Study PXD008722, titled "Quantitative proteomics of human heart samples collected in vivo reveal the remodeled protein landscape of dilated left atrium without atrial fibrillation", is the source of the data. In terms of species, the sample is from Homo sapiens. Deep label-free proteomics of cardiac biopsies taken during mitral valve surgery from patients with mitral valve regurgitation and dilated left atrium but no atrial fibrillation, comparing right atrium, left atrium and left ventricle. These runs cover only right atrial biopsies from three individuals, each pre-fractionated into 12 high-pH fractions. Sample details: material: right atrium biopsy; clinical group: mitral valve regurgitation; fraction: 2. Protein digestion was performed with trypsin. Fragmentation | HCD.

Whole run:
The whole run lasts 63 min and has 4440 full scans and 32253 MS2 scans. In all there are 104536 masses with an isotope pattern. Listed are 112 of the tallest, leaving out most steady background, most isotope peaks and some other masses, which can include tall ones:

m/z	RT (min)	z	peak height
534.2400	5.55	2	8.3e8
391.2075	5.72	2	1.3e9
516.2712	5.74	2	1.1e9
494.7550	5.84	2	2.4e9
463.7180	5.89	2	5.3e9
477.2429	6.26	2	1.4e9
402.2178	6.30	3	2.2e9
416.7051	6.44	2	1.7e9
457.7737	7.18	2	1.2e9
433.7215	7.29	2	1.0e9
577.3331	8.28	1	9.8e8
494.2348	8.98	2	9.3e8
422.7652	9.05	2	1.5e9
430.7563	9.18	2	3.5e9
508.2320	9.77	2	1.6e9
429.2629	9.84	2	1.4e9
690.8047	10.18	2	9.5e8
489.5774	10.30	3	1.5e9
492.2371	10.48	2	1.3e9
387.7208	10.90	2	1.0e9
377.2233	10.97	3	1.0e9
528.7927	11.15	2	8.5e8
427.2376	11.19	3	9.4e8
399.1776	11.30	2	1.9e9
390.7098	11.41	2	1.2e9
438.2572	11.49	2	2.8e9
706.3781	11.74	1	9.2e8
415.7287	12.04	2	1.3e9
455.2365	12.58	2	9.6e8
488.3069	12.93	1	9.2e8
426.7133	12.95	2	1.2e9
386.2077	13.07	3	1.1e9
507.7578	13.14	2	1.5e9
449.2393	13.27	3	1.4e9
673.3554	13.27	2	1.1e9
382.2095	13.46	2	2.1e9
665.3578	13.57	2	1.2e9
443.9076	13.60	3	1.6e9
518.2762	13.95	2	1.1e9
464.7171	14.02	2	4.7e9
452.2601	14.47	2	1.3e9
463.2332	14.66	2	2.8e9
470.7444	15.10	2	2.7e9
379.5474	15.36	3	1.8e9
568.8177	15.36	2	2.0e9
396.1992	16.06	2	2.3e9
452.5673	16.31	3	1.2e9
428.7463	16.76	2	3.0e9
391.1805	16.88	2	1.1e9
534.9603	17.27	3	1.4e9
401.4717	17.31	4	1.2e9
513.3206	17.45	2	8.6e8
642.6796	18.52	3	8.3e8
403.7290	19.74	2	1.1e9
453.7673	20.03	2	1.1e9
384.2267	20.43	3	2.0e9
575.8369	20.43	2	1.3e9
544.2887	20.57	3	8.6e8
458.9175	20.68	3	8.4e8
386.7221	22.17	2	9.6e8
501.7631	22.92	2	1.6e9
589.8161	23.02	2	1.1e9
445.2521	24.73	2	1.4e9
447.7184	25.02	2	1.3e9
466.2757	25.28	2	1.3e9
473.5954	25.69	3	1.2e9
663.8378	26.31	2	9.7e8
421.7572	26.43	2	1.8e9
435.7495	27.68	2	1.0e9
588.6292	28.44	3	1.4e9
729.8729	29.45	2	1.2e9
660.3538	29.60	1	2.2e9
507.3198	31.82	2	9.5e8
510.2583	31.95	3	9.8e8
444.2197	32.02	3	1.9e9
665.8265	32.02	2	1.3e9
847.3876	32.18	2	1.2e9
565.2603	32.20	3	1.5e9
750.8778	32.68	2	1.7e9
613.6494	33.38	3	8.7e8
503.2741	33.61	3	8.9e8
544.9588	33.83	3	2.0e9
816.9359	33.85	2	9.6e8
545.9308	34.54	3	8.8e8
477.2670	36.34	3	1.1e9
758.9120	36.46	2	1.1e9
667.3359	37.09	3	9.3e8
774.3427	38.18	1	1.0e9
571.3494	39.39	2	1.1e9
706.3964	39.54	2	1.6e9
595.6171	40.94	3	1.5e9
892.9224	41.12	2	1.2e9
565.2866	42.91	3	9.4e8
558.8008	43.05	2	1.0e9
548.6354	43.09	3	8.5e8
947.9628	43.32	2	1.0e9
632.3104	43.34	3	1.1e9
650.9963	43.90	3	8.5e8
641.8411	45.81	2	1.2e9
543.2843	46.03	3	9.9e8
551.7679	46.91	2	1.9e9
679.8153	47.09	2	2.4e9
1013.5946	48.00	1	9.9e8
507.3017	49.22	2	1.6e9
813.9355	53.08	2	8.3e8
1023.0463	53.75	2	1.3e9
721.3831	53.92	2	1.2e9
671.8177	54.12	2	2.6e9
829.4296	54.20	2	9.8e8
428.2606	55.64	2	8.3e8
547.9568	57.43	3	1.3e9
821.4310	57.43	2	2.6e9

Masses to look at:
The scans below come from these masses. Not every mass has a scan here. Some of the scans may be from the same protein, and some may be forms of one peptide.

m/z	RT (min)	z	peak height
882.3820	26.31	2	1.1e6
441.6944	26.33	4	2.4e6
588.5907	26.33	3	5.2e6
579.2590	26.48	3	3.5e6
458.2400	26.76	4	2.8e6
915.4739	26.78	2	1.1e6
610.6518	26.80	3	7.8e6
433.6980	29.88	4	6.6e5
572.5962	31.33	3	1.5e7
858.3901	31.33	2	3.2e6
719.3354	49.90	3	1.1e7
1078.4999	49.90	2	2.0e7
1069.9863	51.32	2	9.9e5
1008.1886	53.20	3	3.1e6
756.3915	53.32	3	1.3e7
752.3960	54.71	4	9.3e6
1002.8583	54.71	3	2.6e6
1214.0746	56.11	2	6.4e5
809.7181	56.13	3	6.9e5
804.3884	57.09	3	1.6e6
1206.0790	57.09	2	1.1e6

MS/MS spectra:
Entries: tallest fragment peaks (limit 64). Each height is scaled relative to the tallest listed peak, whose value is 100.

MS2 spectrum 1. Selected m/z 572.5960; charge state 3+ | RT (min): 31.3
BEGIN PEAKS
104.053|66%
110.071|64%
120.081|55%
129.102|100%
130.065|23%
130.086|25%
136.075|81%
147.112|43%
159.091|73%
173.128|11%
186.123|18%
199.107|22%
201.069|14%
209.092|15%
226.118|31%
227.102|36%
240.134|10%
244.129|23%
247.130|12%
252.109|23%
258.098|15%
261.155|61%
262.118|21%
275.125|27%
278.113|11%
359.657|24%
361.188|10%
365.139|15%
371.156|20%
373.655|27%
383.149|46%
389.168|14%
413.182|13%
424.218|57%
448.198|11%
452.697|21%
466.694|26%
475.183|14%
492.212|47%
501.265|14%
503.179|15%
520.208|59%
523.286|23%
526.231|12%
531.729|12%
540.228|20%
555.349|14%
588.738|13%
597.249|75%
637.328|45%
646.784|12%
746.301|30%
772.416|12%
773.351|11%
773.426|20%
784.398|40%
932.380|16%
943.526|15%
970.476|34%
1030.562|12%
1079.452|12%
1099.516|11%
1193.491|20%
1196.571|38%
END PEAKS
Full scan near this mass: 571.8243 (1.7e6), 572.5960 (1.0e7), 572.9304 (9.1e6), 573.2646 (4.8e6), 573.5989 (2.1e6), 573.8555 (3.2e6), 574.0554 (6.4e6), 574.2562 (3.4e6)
Peptide matches:
1. MNHHPEWFNVYNK (confidence 99%)
From: Pterin-4-alpha-carbinolamine dehydratase 2 (PCBD2, Q9H0N5)
Fragment assignments: 147.11: y1 +K; 261.16: y2 +N; 424.22: y3 +Y; 523.29: y4 +V; 637.33: y5 +N; 784.40: y6 +F; 970.48: y7 +W; 1099.52: y8 +E; 1196.57: y9 +P; 383.15: b3 +MNH; 520.21: b4 +H; 746.30: b6 +PE; 373.66: b6++; 932.38: b7 +W; 466.69: b7++; 1079.45: b8 +F; 540.23: b8++; 1193.49: b9 +N; 597.25: b9++; 646.78: b10++ +V; 129.10: y1-H2O; 130.09: y1-NH3; 244.13: y2-NH3; 365.14: b3-H2O; 503.18: b4-NH3; 588.74: b9-NH3++; 492.21: a4; 199.11: internal PE-CO; 209.09: internal PE-H2O; 227.10: internal PE; 247.13: internal HH-CO; 252.11: internal NH; 262.12: internal FN; 275.13: internal HH; 278.11: internal YN; 361.19: internal FNV; 389.17: internal NHH; 413.18: internal PEW; 448.20: internal WFN; 104.05: immonium M; 110.07: immonium H; 120.08: immonium F; 136.08: immonium Y; 159.09: immonium W

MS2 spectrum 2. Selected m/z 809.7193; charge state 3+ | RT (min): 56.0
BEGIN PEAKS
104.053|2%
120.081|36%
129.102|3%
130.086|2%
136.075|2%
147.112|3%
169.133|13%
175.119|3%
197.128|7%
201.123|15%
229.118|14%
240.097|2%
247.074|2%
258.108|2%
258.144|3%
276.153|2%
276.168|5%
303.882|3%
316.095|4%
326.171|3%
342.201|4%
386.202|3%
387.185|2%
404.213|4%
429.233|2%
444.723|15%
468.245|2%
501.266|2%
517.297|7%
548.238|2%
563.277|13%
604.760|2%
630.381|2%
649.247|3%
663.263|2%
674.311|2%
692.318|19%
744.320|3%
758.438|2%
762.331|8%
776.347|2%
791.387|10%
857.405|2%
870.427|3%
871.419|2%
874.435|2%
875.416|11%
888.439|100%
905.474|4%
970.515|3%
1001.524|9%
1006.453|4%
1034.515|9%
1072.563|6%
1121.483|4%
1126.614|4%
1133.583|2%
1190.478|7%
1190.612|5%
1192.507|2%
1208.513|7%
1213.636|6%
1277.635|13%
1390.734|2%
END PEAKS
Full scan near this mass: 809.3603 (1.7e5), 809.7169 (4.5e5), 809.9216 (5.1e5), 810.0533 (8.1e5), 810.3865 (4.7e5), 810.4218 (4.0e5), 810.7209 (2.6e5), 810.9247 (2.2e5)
Peptide matches:
1. VDGETM[Oxidation]IIMDSFALPVEGTETR (confidence 99%)
From: COP9 signalosome complex subunit 5 (COPS5, Q92905)
Fragment assignments: 175.12: y1 +R; 276.17: y2 +T; 563.28: y5 +GTE; 692.32: y6 +E; 791.39: y7 +V; 888.44: y8 +P; 444.72: y8++; 1001.52: y9 +L; 501.27: y9++; 1072.56: y10 +A; 649.25: b6; 762.33: b7 +I; 875.42: b8 +I; 1006.45: b9 +M; 1121.48: b10 +D; 1208.51: b11 +S; 674.31: y6-H2O; 870.43: y8-H2O; 871.42: y8-NH3; 744.32: b7-H2O; 857.41: b8-H2O; 169.13: internal PV-CO; 197.13: internal PV; 201.12: internal VE-CO; 229.12: internal VE; 247.07: internal MD; 326.17: internal PVE; 387.19: internal VEGT; 104.05: immonium M; 120.08: immonium F

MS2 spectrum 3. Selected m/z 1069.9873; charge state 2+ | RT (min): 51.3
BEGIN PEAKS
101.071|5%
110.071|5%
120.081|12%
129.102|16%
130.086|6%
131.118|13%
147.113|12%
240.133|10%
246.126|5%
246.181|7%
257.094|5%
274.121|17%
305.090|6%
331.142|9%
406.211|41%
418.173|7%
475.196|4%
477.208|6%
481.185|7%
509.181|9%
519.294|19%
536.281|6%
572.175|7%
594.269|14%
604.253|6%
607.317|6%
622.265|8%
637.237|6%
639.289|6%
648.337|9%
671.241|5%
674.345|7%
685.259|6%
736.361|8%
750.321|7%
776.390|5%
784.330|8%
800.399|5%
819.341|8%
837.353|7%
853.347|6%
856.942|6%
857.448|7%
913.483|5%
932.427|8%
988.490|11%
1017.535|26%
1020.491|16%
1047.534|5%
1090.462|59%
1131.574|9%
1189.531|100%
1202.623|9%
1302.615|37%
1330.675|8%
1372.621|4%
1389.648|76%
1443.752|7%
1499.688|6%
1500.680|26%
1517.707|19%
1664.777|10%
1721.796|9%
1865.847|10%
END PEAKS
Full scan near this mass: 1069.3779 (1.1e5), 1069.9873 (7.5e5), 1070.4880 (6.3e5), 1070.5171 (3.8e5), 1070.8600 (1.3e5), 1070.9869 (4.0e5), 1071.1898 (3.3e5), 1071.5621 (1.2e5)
Peptide matches:
1. LC[Carbamidomethyl]GSGFQSIVN[Ammonia-loss]GC[Carbamidomethyl]QEIC[Carbamidomethyl]VK (confidence 70%)
From: 3-ketoacyl-CoA thiolase, mitochondrial (ACAA2, P42765), if the peptide is right
Fragment assignments: 147.11: y1 +K; 246.18: y2 +V; 406.21: y3 +C[Carbamidomethyl]; 519.29: y4 +I; 648.34: y5 +E; 776.39: y6 +Q; 1090.46: y9 +N[Ammonia-loss]GC[Carbamidomethyl]; 1189.53: y10 +V; 1302.62: y11 +I; 1389.65: y12 +S; 1517.71: y13 +Q; 1664.78: y14 +F; 1721.80: y15 +G; 1865.85: y17 +GS; 274.12: b2 +LC[Carbamidomethyl]; 331.14: b3 +G; 418.17: b4 +S; 475.20: b5 +G; 622.27: b6 +F; 750.32: b7 +Q; 837.35: b8 +S; 129.10: y1-H2O; 130.09: y1-NH3; 1372.62: y12-NH3; 1499.69: y13-H2O; 1500.68: y13-NH3; 604.25: b6-H2O; 819.34: b8-H2O; 932.43: b9-H2O; 246.13: a2; 594.27: a6; 305.09: internal C[Carbamidomethyl]GS; 101.07: immonium Q; 120.08: immonium F

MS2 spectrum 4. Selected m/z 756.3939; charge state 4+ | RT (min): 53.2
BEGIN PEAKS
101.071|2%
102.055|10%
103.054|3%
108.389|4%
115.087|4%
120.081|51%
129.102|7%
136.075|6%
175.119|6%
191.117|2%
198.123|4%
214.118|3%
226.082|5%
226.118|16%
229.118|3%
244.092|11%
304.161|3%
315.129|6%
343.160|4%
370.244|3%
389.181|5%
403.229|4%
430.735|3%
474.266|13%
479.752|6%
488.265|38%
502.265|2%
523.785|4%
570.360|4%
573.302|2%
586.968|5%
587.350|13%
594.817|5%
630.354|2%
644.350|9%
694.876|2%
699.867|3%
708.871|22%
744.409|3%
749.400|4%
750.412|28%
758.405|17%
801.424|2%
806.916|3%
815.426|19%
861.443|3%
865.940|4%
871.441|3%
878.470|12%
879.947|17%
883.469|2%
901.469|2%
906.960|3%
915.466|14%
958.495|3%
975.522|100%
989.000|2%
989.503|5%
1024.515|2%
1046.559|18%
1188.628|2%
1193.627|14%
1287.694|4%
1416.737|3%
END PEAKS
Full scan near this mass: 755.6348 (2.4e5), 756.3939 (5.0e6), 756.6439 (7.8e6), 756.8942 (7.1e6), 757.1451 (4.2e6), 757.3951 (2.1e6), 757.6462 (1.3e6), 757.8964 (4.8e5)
Peptide matches:
1. KAGLSLKDM[Oxidation]DLVEVNEAFAPQYLAVER (confidence 99%)
From: 3-ketoacyl-CoA thiolase, mitochondrial (ACAA2, P42765)
Fragment assignments: 175.12: y1 +R; 304.16: y2 +E; 403.23: y3 +V; 474.27: y4 +A; 587.35: y5 +L; 750.41: y6 +Y; 878.47: y7 +Q; 975.52: y8 +P; 488.27: y8++; 1046.56: y9 +A; 523.79: y9++; 1193.63: y10 +F; 370.24: b4; 570.36: b6 +SL; 1188.63: b11; 594.82: b11++; 1287.69: b12 +V; 644.35: b12++; 1416.74: b13 +E; 708.87: b13++; 758.41: b14++ +V; 815.43: b15++ +N; 879.95: b16++ +E; 586.97: b16+++; 915.47: b17++ +A; 989.00: b18++ +F; 1024.52: b19++ +A; 861.44: y7-NH3; 430.74: y7-H2O++; 958.50: y8-NH3; 479.75: y8-NH3++; 120.08: b3-H2O++; 699.87: b13-H2O++; 749.40: b14-H2O++; 806.92: b15-NH3++; 871.44: b16-NH3++; 906.96: b17-NH3++; 198.12: internal PQ-CO; 214.12: internal VN; 226.08: internal NE-H2O; 226.12: internal PQ; 229.12: internal DL; 244.09: internal NE; 315.13: internal NEA; 343.16: internal EVN; 389.18: internal PQY; 502.27: internal PQYL; 573.30: internal PQYLA; 101.07: immonium Q; 102.06: immonium E; 136.08: immonium Y; 989.50: b18++ 13C

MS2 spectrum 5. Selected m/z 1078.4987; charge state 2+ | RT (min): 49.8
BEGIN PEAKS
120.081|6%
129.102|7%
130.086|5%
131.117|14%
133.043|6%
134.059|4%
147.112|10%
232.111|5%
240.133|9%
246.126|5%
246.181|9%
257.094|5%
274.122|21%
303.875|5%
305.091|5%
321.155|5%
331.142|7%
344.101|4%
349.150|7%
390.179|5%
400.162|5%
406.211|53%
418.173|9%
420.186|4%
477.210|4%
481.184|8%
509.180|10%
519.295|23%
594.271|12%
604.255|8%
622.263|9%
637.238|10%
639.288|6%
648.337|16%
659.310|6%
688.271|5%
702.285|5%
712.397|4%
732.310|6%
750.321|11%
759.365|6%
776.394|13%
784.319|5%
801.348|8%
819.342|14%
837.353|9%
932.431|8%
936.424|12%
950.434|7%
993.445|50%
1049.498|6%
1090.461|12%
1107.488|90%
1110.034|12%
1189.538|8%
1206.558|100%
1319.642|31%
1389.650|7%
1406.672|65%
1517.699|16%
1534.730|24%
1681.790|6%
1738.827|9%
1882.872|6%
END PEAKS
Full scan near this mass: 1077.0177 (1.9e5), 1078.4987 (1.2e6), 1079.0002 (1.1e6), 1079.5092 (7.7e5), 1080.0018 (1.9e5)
Peptide matches:
1. LC[Carbamidomethyl]GSGFQSIVNGC[Carbamidomethyl]QEIC[Carbamidomethyl]VK (confidence 99%)
From: 3-ketoacyl-CoA thiolase, mitochondrial (ACAA2, P42765)
Fragment assignments: 147.11: y1 +K; 246.18: y2 +V; 406.21: y3 +C[Carbamidomethyl]; 519.30: y4 +I; 648.34: y5 +E; 776.39: y6 +Q; 936.42: y7 +C[Carbamidomethyl]; 993.45: y8 +G; 1107.49: y9 +N; 1206.56: y10 +V; 1319.64: y11 +I; 1406.67: y12 +S; 1534.73: y13 +Q; 1681.79: y14 +F; 1738.83: y15 +G; 1882.87: y17 +GS; 274.12: b2 +LC[Carbamidomethyl]; 331.14: b3 +G; 418.17: b4 +S; 622.26: b6 +GF; 750.32: b7 +Q; 837.35: b8 +S; 950.43: b9 +I; 1049.50: b10 +V; 129.10: y1-H2O; 130.09: y1-NH3; 759.37: y6-NH3; 1090.46: y9-NH3; 1189.54: y10-NH3; 1389.65: y12-NH3; 1517.70: y13-NH3; 400.16: b4-H2O; 604.26: b6-H2O; 732.31: b7-H2O; 819.34: b8-H2O; 932.43: b9-H2O; 246.13: a2; 390.18: a4; 594.27: a6; 305.09: internal C[Carbamidomethyl]GS; 349.15: internal GSGF; 420.19: internal SGFQ; 120.08: immonium F; 133.04: immonium C(cam)

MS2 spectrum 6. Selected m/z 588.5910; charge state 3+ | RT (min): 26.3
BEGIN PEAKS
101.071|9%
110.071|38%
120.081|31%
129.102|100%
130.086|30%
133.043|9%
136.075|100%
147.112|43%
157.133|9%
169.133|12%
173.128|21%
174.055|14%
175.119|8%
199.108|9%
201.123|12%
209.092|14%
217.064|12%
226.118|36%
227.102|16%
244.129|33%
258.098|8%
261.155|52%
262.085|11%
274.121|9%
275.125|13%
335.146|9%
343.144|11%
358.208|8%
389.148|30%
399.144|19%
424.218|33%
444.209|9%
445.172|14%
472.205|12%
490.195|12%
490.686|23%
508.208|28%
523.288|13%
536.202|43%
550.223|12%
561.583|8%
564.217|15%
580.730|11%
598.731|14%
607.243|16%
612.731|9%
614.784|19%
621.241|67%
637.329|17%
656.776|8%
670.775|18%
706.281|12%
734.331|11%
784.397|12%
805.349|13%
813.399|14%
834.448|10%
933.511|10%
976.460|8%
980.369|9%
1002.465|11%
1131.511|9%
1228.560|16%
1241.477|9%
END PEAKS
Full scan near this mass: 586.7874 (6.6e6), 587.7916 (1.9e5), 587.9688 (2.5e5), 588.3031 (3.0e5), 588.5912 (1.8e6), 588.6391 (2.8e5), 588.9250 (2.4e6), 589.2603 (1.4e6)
Against scan 1, this peptide measures about 47.99 Da heavier. Shared peaks include scan 1's y1, y2, y3, y4, y5 and y6. Shifted by that mass, divided by the ion's charge: that scan's b7 to 980.37, b7++ to 490.69, b8++ to 564.22, b9 to 1241.48, b9++ to 621.24.
Peptide matches:
1. M[Oxidation]NHHPEW[Dioxidation]FNVYNK (confidence 90%)
From: Pterin-4-alpha-carbinolamine dehydratase 2 (PCBD2, Q9H0N5)
Fragment assignments: 147.11: y1 +K; 261.16: y2 +N; 424.22: y3 +Y; 523.29: y4 +V; 637.33: y5 +N; 784.40: y6 +F; 1002.47: y7 +W[Dioxidation]; 1131.51: y8 +E; 1228.56: y9 +P; 614.78: y9++; 262.09: b2 +M[Oxidation]N; 399.14: b3 +H; 536.20: b4 +H; 980.37: b7 +PEW[Dioxidation]; 490.69: b7++; 564.22: b8++ +F; 1241.48: b9 +N; 621.24: b9++; 670.78: b10++ +V; 129.10: y1-H2O; 130.09: y1-NH3; 244.13: y2-NH3; 335.15: b3-CH4SO; 472.21: b4-CH4SO; 612.73: b9-NH3++; 508.21: a4; 199.11: internal PE-CO; 209.09: internal PE-H2O; 227.10: internal PE; 275.13: internal HH; 445.17: internal PEW[Dioxidation]; 706.28: internal PEW[Dioxidation]FN; 805.35: internal PEW[Dioxidation]FNV; 110.07: immonium H; 120.08: immonium F; 136.08: immonium Y

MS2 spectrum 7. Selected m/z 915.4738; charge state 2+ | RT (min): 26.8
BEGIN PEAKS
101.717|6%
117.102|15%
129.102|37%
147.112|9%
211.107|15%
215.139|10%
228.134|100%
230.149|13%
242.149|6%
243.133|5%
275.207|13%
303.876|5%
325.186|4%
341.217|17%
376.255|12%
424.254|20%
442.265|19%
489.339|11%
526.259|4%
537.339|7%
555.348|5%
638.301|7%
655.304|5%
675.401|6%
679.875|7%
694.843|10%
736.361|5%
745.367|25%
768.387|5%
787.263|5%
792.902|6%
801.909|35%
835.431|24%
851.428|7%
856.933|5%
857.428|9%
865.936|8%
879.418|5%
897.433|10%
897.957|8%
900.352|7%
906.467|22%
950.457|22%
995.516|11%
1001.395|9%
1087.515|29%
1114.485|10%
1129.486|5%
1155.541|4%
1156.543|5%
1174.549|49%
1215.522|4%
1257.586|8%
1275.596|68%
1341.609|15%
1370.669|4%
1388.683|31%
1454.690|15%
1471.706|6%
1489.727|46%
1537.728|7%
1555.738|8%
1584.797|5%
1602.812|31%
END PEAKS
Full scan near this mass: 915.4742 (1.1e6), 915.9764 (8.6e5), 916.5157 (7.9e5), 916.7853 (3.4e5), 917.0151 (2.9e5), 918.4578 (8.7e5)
Peptide matches:
1. VQITLTSHDC[Carbamidomethyl]GELTKK (confidence 99%)
From: Pterin-4-alpha-carbinolamine dehydratase 2 (PCBD2, Q9H0N5)
Fragment assignments: 147.11: y1 +K; 275.21: y2 +K; 376.26: y3 +T; 489.34: y4 +L; 675.40: y6 +GE; 835.43: y7 +C[Carbamidomethyl]; 950.46: y8 +D; 1087.52: y9 +H; 1174.55: y10 +S; 1275.60: y11 +T; 638.30: y11++; 1388.68: y12 +L; 694.84: y12++; 1489.73: y13 +T; 745.37: y13++; 1602.81: y14 +I; 801.91: y14++; 865.94: y15++ +Q; 228.13: b2 +VQ; 341.22: b3 +I; 442.27: b4 +T; 555.35: b5 +L; 995.52: b9; 1155.54: b10 +C[Carbamidomethyl]; 1341.61: b12 +GE; 1454.69: b13 +L; 1555.74: b14 +T; 129.10: y1-H2O; 1156.54: y10-H2O; 1257.59: y11-H2O; 1370.67: y12-H2O; 1471.71: y13-H2O; 736.36: y13-H2O++; 1584.80: y14-H2O; 792.90: y14-H2O++; 856.93: y15-H2O++; 857.43: y15-NH3++; 211.11: b2-NH3; 424.25: b4-H2O; 537.34: b5-H2O; 1537.73: b14-H2O; 906.47: p-H2O++; 215.14: internal IT; 230.15: internal TK; 242.15: internal QI; 243.13: internal EL

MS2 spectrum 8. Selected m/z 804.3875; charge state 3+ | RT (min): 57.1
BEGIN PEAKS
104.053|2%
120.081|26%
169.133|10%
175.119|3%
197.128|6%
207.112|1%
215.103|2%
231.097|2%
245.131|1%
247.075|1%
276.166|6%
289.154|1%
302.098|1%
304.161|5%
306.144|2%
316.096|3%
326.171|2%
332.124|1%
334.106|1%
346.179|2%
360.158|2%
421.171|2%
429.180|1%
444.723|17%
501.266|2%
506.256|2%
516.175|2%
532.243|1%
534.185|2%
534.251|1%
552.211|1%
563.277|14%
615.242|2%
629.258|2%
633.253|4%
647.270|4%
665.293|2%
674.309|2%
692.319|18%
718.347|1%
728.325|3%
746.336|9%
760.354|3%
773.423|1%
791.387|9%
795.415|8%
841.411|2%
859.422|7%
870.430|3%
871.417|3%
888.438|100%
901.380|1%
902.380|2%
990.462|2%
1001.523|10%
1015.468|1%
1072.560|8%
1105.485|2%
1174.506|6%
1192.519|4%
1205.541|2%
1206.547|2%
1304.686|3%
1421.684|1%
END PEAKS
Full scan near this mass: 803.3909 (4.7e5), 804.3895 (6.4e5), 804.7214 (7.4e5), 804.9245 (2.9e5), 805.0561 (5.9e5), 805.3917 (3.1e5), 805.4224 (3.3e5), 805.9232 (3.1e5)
Relative to scan 2, the neutral mass is about 16.00 Da lighter. Recurring here: scan 2's y5, y6, y7, y8, y8++, y9, y9++ and y10. Moved by the same mass: that scan's b6 to 633.25, b7 to 746.34, b8 to 859.42, b9 to 990.46, b10 to 1105.49.
Peptide matches:
1. VDGETMIIMDSFALPVEGTETR (confidence 99%)
From: COP9 signalosome complex subunit 5 (COPS5, Q92905)
Fragment assignments: 175.12: y1 +R; 276.17: y2 +T; 506.26: y4 +TE; 563.28: y5 +G; 692.32: y6 +E; 791.39: y7 +V; 888.44: y8 +P; 444.72: y8++; 1001.52: y9 +L; 501.27: y9++; 1072.56: y10 +A; 1421.68: y13 +DSF; 215.10: b2 +VD; 633.25: b6; 746.34: b7 +I; 859.42: b8 +I; 990.46: b9 +M; 1105.49: b10 +D; 1192.52: b11 +S; 674.31: y6-H2O; 870.43: y8-H2O; 871.42: y8-NH3; 615.24: b6-H2O; 728.33: b7-H2O; 841.41: b8-H2O; 1174.51: b11-H2O; 718.35: a7; 169.13: internal PV-CO; 197.13: internal PV; 231.10: internal ET; 245.13: internal MI; 247.08: internal MD; 302.10: internal DGE; 306.14: internal SFA; 316.10: internal MDS-H2O; 326.17: internal PVE; 334.11: internal MDS; 346.18: internal TMI; 360.16: internal IMD; 421.17: internal DSFA; 104.05: immonium M; 120.08: immonium F

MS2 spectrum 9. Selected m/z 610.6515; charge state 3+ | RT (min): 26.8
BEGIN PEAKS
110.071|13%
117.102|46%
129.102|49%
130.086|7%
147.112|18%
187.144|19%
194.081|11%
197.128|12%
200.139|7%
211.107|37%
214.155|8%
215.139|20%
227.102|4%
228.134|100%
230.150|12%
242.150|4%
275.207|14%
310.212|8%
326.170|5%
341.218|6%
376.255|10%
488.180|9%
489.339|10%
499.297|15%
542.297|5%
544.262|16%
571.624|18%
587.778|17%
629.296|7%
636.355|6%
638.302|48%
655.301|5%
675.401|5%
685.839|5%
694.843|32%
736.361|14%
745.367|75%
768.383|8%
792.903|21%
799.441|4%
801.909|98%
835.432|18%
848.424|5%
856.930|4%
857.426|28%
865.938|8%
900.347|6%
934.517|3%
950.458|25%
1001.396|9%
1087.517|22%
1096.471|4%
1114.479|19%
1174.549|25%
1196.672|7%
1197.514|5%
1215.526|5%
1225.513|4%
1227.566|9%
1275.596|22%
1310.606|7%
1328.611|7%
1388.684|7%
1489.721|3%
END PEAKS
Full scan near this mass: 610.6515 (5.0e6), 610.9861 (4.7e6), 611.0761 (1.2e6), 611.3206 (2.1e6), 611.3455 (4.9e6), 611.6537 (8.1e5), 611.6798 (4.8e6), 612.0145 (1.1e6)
The same neutral mass as scan 7, at another charge and at about the same time. Shared peaks include that scan's y11, y11++, y12, y12++, y13, y13++, y14++ and y15++.
Peptide matches:
1. VQITLTSHDC[Carbamidomethyl]GELTKK (confidence 99%)
From: Pterin-4-alpha-carbinolamine dehydratase 2 (PCBD2, Q9H0N5)
Fragment assignments: 147.11: y1 +K; 275.21: y2 +K; 376.26: y3 +T; 489.34: y4 +L; 675.40: y6 +GE; 835.43: y7 +C[Carbamidomethyl]; 950.46: y8 +D; 1087.52: y9 +H; 544.26: y9++; 1174.55: y10 +S; 587.78: y10++; 1275.60: y11 +T; 638.30: y11++; 1388.68: y12 +L; 694.84: y12++; 1489.72: y13 +T; 745.37: y13++; 801.91: y14++ +I; 865.94: y15++ +Q; 228.13: b2 +VQ; 341.22: b3 +I; 129.10: y1-H2O; 130.09: y1-NH3; 629.30: y11-H2O++; 685.84: y12-H2O++; 736.36: y13-H2O++; 792.90: y14-H2O++; 856.93: y15-H2O++; 857.43: y15-NH3++; 211.11: b2-NH3; 200.14: a2; 187.14: internal IT-CO; 197.13: internal IT-H2O; 214.16: internal QI-CO; 215.14: internal IT; 230.15: internal TK; 242.15: internal QI; 110.07: immonium H
Probable co-eluting peptide: RLQGSGVTVNALHPGVAR, charge 3, m/z 611.35; its peaks: 499.30: y5; 636.36: y6; 799.44: b8; 934.52: y9; 1196.67: b12

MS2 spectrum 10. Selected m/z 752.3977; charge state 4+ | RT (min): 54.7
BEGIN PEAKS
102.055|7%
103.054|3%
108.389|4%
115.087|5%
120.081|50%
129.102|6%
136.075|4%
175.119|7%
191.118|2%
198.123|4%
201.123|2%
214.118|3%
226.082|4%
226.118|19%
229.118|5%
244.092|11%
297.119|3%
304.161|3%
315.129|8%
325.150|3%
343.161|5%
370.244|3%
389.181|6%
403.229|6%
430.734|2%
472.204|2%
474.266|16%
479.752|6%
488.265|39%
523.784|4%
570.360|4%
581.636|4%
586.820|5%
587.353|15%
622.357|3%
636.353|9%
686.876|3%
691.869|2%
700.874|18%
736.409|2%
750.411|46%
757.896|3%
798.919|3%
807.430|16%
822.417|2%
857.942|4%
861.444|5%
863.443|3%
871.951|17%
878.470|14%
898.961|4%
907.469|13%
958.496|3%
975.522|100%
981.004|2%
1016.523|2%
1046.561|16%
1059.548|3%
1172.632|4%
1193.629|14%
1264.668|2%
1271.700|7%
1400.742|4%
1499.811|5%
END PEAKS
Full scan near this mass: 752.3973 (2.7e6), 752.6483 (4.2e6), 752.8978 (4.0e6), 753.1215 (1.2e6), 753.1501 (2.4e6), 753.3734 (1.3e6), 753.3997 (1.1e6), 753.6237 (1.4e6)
Against scan 4, this peptide measures about 15.98 Da lighter. Recurring here: that scan's y5, y6, y7, y8, y8++, y9, y9++ and y10. Shifted by that mass, divided by the ion's charge: that scan's b11 to 1172.63, b11++ to 586.82, b12 to 1271.70, b12++ to 636.35, b13 to 1400.74.
Peptide matches:
1. KAGLSLKDMDLVEVNEAFAPQYLAVER (confidence 99%)
From: 3-ketoacyl-CoA thiolase, mitochondrial (ACAA2, P42765)
Fragment assignments: 175.12: y1 +R; 304.16: y2 +E; 403.23: y3 +V; 474.27: y4 +A; 587.35: y5 +L; 750.41: y6 +Y; 878.47: y7 +Q; 975.52: y8 +P; 488.27: y8++; 1046.56: y9 +A; 523.78: y9++; 1193.63: y10 +F; 1264.67: y11 +A; 370.24: b4; 570.36: b6 +SL; 1059.55: b10; 1172.63: b11 +L; 586.82: b11++; 1271.70: b12 +V; 636.35: b12++; 1400.74: b13 +E; 700.87: b13++; 1499.81: b14 +V; 807.43: b15++ +N; 871.95: b16++ +E; 581.64: b16+++; 907.47: b17++ +A; 981.00: b18++ +F; 1016.52: b19++ +A; 861.44: y7-NH3; 430.73: y7-H2O++; 958.50: y8-NH3; 479.75: y8-NH3++; 120.08: b3-H2O++; 691.87: b13-H2O++; 798.92: b15-NH3++; 863.44: b16-NH3++; 898.96: b17-NH3++; 198.12: internal PQ-CO; 201.12: internal LS; 214.12: internal VN; 226.08: internal NE-H2O; 226.12: internal PQ; 229.12: internal DL; 244.09: internal NE; 297.12: internal NEA-H2O; 315.13: internal NEA; 325.15: internal EVN-H2O; 343.16: internal EVN; 389.18: internal PQY; 472.20: internal EVNE; 102.06: immonium E; 136.08: immonium Y

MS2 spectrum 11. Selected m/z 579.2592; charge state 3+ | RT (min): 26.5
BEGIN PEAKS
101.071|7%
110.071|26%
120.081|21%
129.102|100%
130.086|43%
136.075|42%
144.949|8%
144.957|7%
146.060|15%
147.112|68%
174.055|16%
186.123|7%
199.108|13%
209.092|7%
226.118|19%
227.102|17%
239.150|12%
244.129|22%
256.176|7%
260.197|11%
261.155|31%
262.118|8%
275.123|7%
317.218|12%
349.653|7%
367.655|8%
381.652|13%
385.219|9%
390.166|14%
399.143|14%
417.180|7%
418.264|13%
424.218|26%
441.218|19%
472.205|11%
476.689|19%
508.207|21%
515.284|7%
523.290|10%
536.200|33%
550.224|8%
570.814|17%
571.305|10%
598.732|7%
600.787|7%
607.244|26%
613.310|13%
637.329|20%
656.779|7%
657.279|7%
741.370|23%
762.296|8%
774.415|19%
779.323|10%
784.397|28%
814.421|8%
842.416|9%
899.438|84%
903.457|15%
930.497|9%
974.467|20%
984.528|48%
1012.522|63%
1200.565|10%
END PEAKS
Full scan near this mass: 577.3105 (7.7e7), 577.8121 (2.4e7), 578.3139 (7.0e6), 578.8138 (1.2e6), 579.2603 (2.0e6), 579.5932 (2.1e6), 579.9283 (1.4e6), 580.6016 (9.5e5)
Compared with scan 1, this peptide measures about 19.99 Da heavier. Recurring here: that scan's y1, y2, y3, y4, y5 and y6. Moved by the same mass, divided by the ion's charge: that scan's b7++ to 476.69, b8++ to 550.22, b9++ to 607.24, b10++ to 656.78.
Peptide matches:
1. M[Oxidation]NHHPEW[Trp->Kynurenin]FNVYNK (confidence 85%)
From: Pterin-4-alpha-carbinolamine dehydratase 2 (PCBD2, Q9H0N5)
Fragment assignments: 147.11: y1 +K; 261.16: y2 +N; 424.22: y3 +Y; 523.29: y4 +V; 637.33: y5 +N; 784.40: y6 +F; 974.47: y7 +W[Trp->Kynurenin]; 1200.57: y9 +PE; 600.79: y9++; 399.14: b3 +M[Oxidation]NH; 536.20: b4 +H; 762.30: b6 +PE; 381.65: b6++; 476.69: b7++ +W[Trp->Kynurenin]; 550.22: b8++ +F; 607.24: b9++ +N; 656.78: b10++ +V; 129.10: y1-H2O; 130.09: y1-NH3; 244.13: y2-NH3; 472.21: b4-CH4SO; 598.73: b9-NH3++; 508.21: a4; 199.11: internal PE-CO; 209.09: internal PE-H2O; 227.10: internal PE; 262.12: internal FN; 275.12: internal HH; 110.07: immonium H; 120.08: immonium F; 136.08: immonium Y; 657.28: b10++ 13C

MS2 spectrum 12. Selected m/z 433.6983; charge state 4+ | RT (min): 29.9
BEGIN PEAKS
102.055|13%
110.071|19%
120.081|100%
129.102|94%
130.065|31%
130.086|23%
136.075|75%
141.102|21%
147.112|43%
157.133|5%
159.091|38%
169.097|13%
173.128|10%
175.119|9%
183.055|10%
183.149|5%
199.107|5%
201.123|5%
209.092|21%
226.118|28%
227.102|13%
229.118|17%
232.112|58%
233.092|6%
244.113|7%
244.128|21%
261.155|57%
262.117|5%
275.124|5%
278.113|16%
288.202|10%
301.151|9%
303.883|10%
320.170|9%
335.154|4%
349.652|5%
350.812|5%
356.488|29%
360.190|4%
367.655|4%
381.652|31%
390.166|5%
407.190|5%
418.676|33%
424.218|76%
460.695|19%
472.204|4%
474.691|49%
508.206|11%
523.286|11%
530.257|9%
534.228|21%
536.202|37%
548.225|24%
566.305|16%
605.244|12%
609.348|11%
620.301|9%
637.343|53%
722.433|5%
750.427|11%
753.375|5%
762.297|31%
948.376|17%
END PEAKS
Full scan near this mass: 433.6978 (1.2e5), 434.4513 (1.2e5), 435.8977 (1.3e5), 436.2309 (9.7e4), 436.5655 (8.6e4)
Relative to scan 11, this peptide measures about 3.99 Da lighter. Shared peaks include that scan's b4, b6, b6++, y1, y2, y3 and y4. Moved by the same mass, divided by the ion's charge: scan 11's b7++ to 474.69, b8++ to 548.23, b9++ to 605.24.
Peptide matches:
1. M[Oxidation]NHHPEWFNVYNK (confidence 99%)
From: Pterin-4-alpha-carbinolamine dehydratase 2 (PCBD2, Q9H0N5)
Fragment assignments: 147.11: y1 +K; 261.16: y2 +N; 424.22: y3 +Y; 523.29: y4 +V; 536.20: b4; 762.30: b6 +PE; 381.65: b6++; 948.38: b7 +W; 474.69: b7++; 548.23: b8++ +F; 605.24: b9++ +N; 129.10: y1-H2O; 130.09: y1-NH3; 244.13: y2-NH3; 407.19: y3-NH3; 620.30: y5-NH3; 472.20: b4-CH4SO; 508.21: a4; 199.11: internal PE-CO; 209.09: internal PE-H2O; 227.10: internal PE; 262.12: internal FN; 275.12: internal HH; 278.11: internal YN; 102.06: immonium E; 110.07: immonium H; 120.08: immonium F; 136.08: immonium Y; 159.09: immonium W

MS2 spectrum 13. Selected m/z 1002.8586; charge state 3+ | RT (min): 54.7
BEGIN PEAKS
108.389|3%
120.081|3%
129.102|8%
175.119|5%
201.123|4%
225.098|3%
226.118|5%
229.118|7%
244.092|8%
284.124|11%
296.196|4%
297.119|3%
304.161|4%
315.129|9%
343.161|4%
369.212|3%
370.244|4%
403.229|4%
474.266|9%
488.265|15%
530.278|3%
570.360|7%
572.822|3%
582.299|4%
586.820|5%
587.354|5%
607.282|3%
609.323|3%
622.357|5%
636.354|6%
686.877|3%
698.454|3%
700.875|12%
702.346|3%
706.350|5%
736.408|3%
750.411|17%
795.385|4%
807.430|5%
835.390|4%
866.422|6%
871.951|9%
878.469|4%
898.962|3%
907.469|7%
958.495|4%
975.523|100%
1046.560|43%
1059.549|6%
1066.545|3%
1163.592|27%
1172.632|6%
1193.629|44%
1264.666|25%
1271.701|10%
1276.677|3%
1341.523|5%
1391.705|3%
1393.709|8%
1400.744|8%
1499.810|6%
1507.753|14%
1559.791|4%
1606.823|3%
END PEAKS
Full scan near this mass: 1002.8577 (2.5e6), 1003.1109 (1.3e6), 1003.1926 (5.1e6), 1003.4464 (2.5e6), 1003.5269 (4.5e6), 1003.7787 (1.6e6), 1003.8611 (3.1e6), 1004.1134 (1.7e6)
The same neutral mass as scan 10, in a different charge state and at about the same time. Shared peaks include scan 10's y5, y6, y7, y8, y8++, y9, y10 and y11.
Peptide matches:
1. KAGLSLKDMDLVEVNEAFAPQYLAVER (confidence 99%)
From: 3-ketoacyl-CoA thiolase, mitochondrial (ACAA2, P42765)
Fragment assignments: 175.12: y1 +R; 304.16: y2 +E; 403.23: y3 +V; 474.27: y4 +A; 587.35: y5 +L; 750.41: y6 +Y; 878.47: y7 +Q; 975.52: y8 +P; 488.27: y8++; 1046.56: y9 +A; 1193.63: y10 +F; 1264.67: y11 +A; 1393.71: y12 +E; 1507.75: y13 +N; 1606.82: y14 +V; 370.24: b4; 570.36: b6 +SL; 698.45: b7 +K; 1059.55: b10 +DMD; 530.28: b10++; 1172.63: b11 +L; 586.82: b11++; 1271.70: b12 +V; 636.35: b12++; 1400.74: b13 +E; 700.88: b13++; 1499.81: b14 +V; 807.43: b15++ +N; 871.95: b16++ +E; 907.47: b17++ +A; 958.50: y8-NH3; 120.08: b3-H2O++; 898.96: b17-NH3++; 201.12: internal LS; 226.12: internal PQ; 229.12: internal DL; 244.09: internal NE; 297.12: internal NEA-H2O; 315.13: internal NEA; 343.16: internal EVN

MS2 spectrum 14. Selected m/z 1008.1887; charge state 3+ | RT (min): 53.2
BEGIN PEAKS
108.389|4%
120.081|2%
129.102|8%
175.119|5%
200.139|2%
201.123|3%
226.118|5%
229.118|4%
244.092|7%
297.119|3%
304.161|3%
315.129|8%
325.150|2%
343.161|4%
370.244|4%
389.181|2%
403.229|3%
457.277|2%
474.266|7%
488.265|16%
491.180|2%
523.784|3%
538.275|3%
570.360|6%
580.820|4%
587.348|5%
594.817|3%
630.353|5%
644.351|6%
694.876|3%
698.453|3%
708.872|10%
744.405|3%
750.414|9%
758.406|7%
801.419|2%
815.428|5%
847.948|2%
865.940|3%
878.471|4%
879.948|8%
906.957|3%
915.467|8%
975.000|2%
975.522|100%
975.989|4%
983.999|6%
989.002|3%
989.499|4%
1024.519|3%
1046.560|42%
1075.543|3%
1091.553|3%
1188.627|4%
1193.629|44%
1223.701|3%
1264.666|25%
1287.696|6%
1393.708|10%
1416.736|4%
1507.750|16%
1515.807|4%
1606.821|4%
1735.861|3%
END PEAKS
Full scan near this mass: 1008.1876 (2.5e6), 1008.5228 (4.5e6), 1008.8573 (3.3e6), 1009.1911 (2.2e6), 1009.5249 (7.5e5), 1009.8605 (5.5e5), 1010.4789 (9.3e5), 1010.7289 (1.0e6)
Same neutral mass as scan 4, at another charge and at about the same time. Recurring here: scan 4's y5, y6, y7, y8, y8++, y9, y9++ and y10.
Peptide matches:
1. KAGLSLKDM[Oxidation]DLVEVNEAFAPQYLAVER (confidence 99%)
From: 3-ketoacyl-CoA thiolase, mitochondrial (ACAA2, P42765)
Fragment assignments: 175.12: y1 +R; 304.16: y2 +E; 403.23: y3 +V; 474.27: y4 +A; 587.35: y5 +L; 750.41: y6 +Y; 878.47: y7 +Q; 975.52: y8 +P; 488.27: y8++; 1046.56: y9 +A; 523.78: y9++; 1193.63: y10 +F; 1264.67: y11 +A; 1393.71: y12 +E; 1507.75: y13 +N; 1606.82: y14 +V; 1735.86: y15 +E; 200.14: b2 +KA; 370.24: b4 +GL; 457.28: b5 +S; 570.36: b6 +L; 698.45: b7 +K; 1075.54: b10 +DM[Oxidation]D; 538.28: b10++; 1188.63: b11 +L; 594.82: b11++; 1287.70: b12 +V; 644.35: b12++; 1416.74: b13 +E; 708.87: b13++; 1515.81: b14 +V; 758.41: b14++; 815.43: b15++ +N; 879.95: b16++ +E; 915.47: b17++ +A; 989.00: b18++ +F; 1024.52: b19++ +A; 120.08: b3-H2O++; 1223.70: b12-CH4SO; 906.96: b17-NH3++; 201.12: internal LS; 226.12: internal PQ; 229.12: internal DL; 244.09: internal NE; 297.12: internal NEA-H2O; 315.13: internal NEA; 325.15: internal EVN-H2O; 343.16: internal EVN; 389.18: internal PQY; 491.18: internal DM[Oxidation]DL; 989.50: b18++ 13C

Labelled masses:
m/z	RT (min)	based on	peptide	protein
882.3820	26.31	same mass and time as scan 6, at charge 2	M[Oxidation]NHHPEW[Dioxidation]FNVYNK	PCBD2
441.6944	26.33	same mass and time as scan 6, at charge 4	M[Oxidation]NHHPEW[Dioxidation]FNVYNK	PCBD2
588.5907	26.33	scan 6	M[Oxidation]NHHPEW[Dioxidation]FNVYNK	PCBD2
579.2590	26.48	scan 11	M[Oxidation]NHHPEW[Trp->Kynurenin]FNVYNK	PCBD2
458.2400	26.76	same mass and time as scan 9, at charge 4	VQITLTSHDC[Carbamidomethyl]GELTKK	PCBD2
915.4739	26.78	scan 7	VQITLTSHDC[Carbamidomethyl]GELTKK	PCBD2
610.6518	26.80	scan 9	VQITLTSHDC[Carbamidomethyl]GELTKK	PCBD2
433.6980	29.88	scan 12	M[Oxidation]NHHPEWFNVYNK	PCBD2
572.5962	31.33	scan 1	MNHHPEWFNVYNK	PCBD2
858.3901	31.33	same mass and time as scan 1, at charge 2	MNHHPEWFNVYNK	PCBD2
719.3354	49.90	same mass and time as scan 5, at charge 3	LC[Carbamidomethyl]GSGFQSIVNGC[Carbamidomethyl]QEIC[Carbamidomethyl]VK	ACAA2
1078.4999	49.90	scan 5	LC[Carbamidomethyl]GSGFQSIVNGC[Carbamidomethyl]QEIC[Carbamidomethyl]VK	ACAA2
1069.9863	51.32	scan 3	LC[Carbamidomethyl]GSGFQSIVN[Ammonia-loss]GC[Carbamidomethyl]QEIC[Carbamidomethyl]VK (uncertain)	ACAA2, if the peptide is right
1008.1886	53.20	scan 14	KAGLSLKDM[Oxidation]DLVEVNEAFAPQYLAVER	ACAA2
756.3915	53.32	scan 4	KAGLSLKDM[Oxidation]DLVEVNEAFAPQYLAVER	ACAA2
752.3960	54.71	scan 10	KAGLSLKDMDLVEVNEAFAPQYLAVER	ACAA2
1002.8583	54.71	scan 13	KAGLSLKDMDLVEVNEAFAPQYLAVER	ACAA2
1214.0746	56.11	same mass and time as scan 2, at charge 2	VDGETM[Oxidation]IIMDSFALPVEGTETR	COPS5
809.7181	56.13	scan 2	VDGETM[Oxidation]IIMDSFALPVEGTETR	COPS5
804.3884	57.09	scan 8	VDGETMIIMDSFALPVEGTETR	COPS5
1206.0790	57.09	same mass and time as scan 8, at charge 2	VDGETMIIMDSFALPVEGTETR	COPS5

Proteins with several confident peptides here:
- Scans 1, 6, 7, 9, 11 and 12: 2 peptides of Pterin-4-alpha-carbinolamine dehydratase 2 (PCBD2, Q9H0N5). These scans cover residues 87-115 of its 130 residues.
- Scans 4, 5, 10, 13 and 14: 2 peptides of 3-ketoacyl-CoA thiolase, mitochondrial (ACAA2, P42765). These scans cover residues 91-109 and 306-332 of its 397 residues. Scan 3 may belong here too.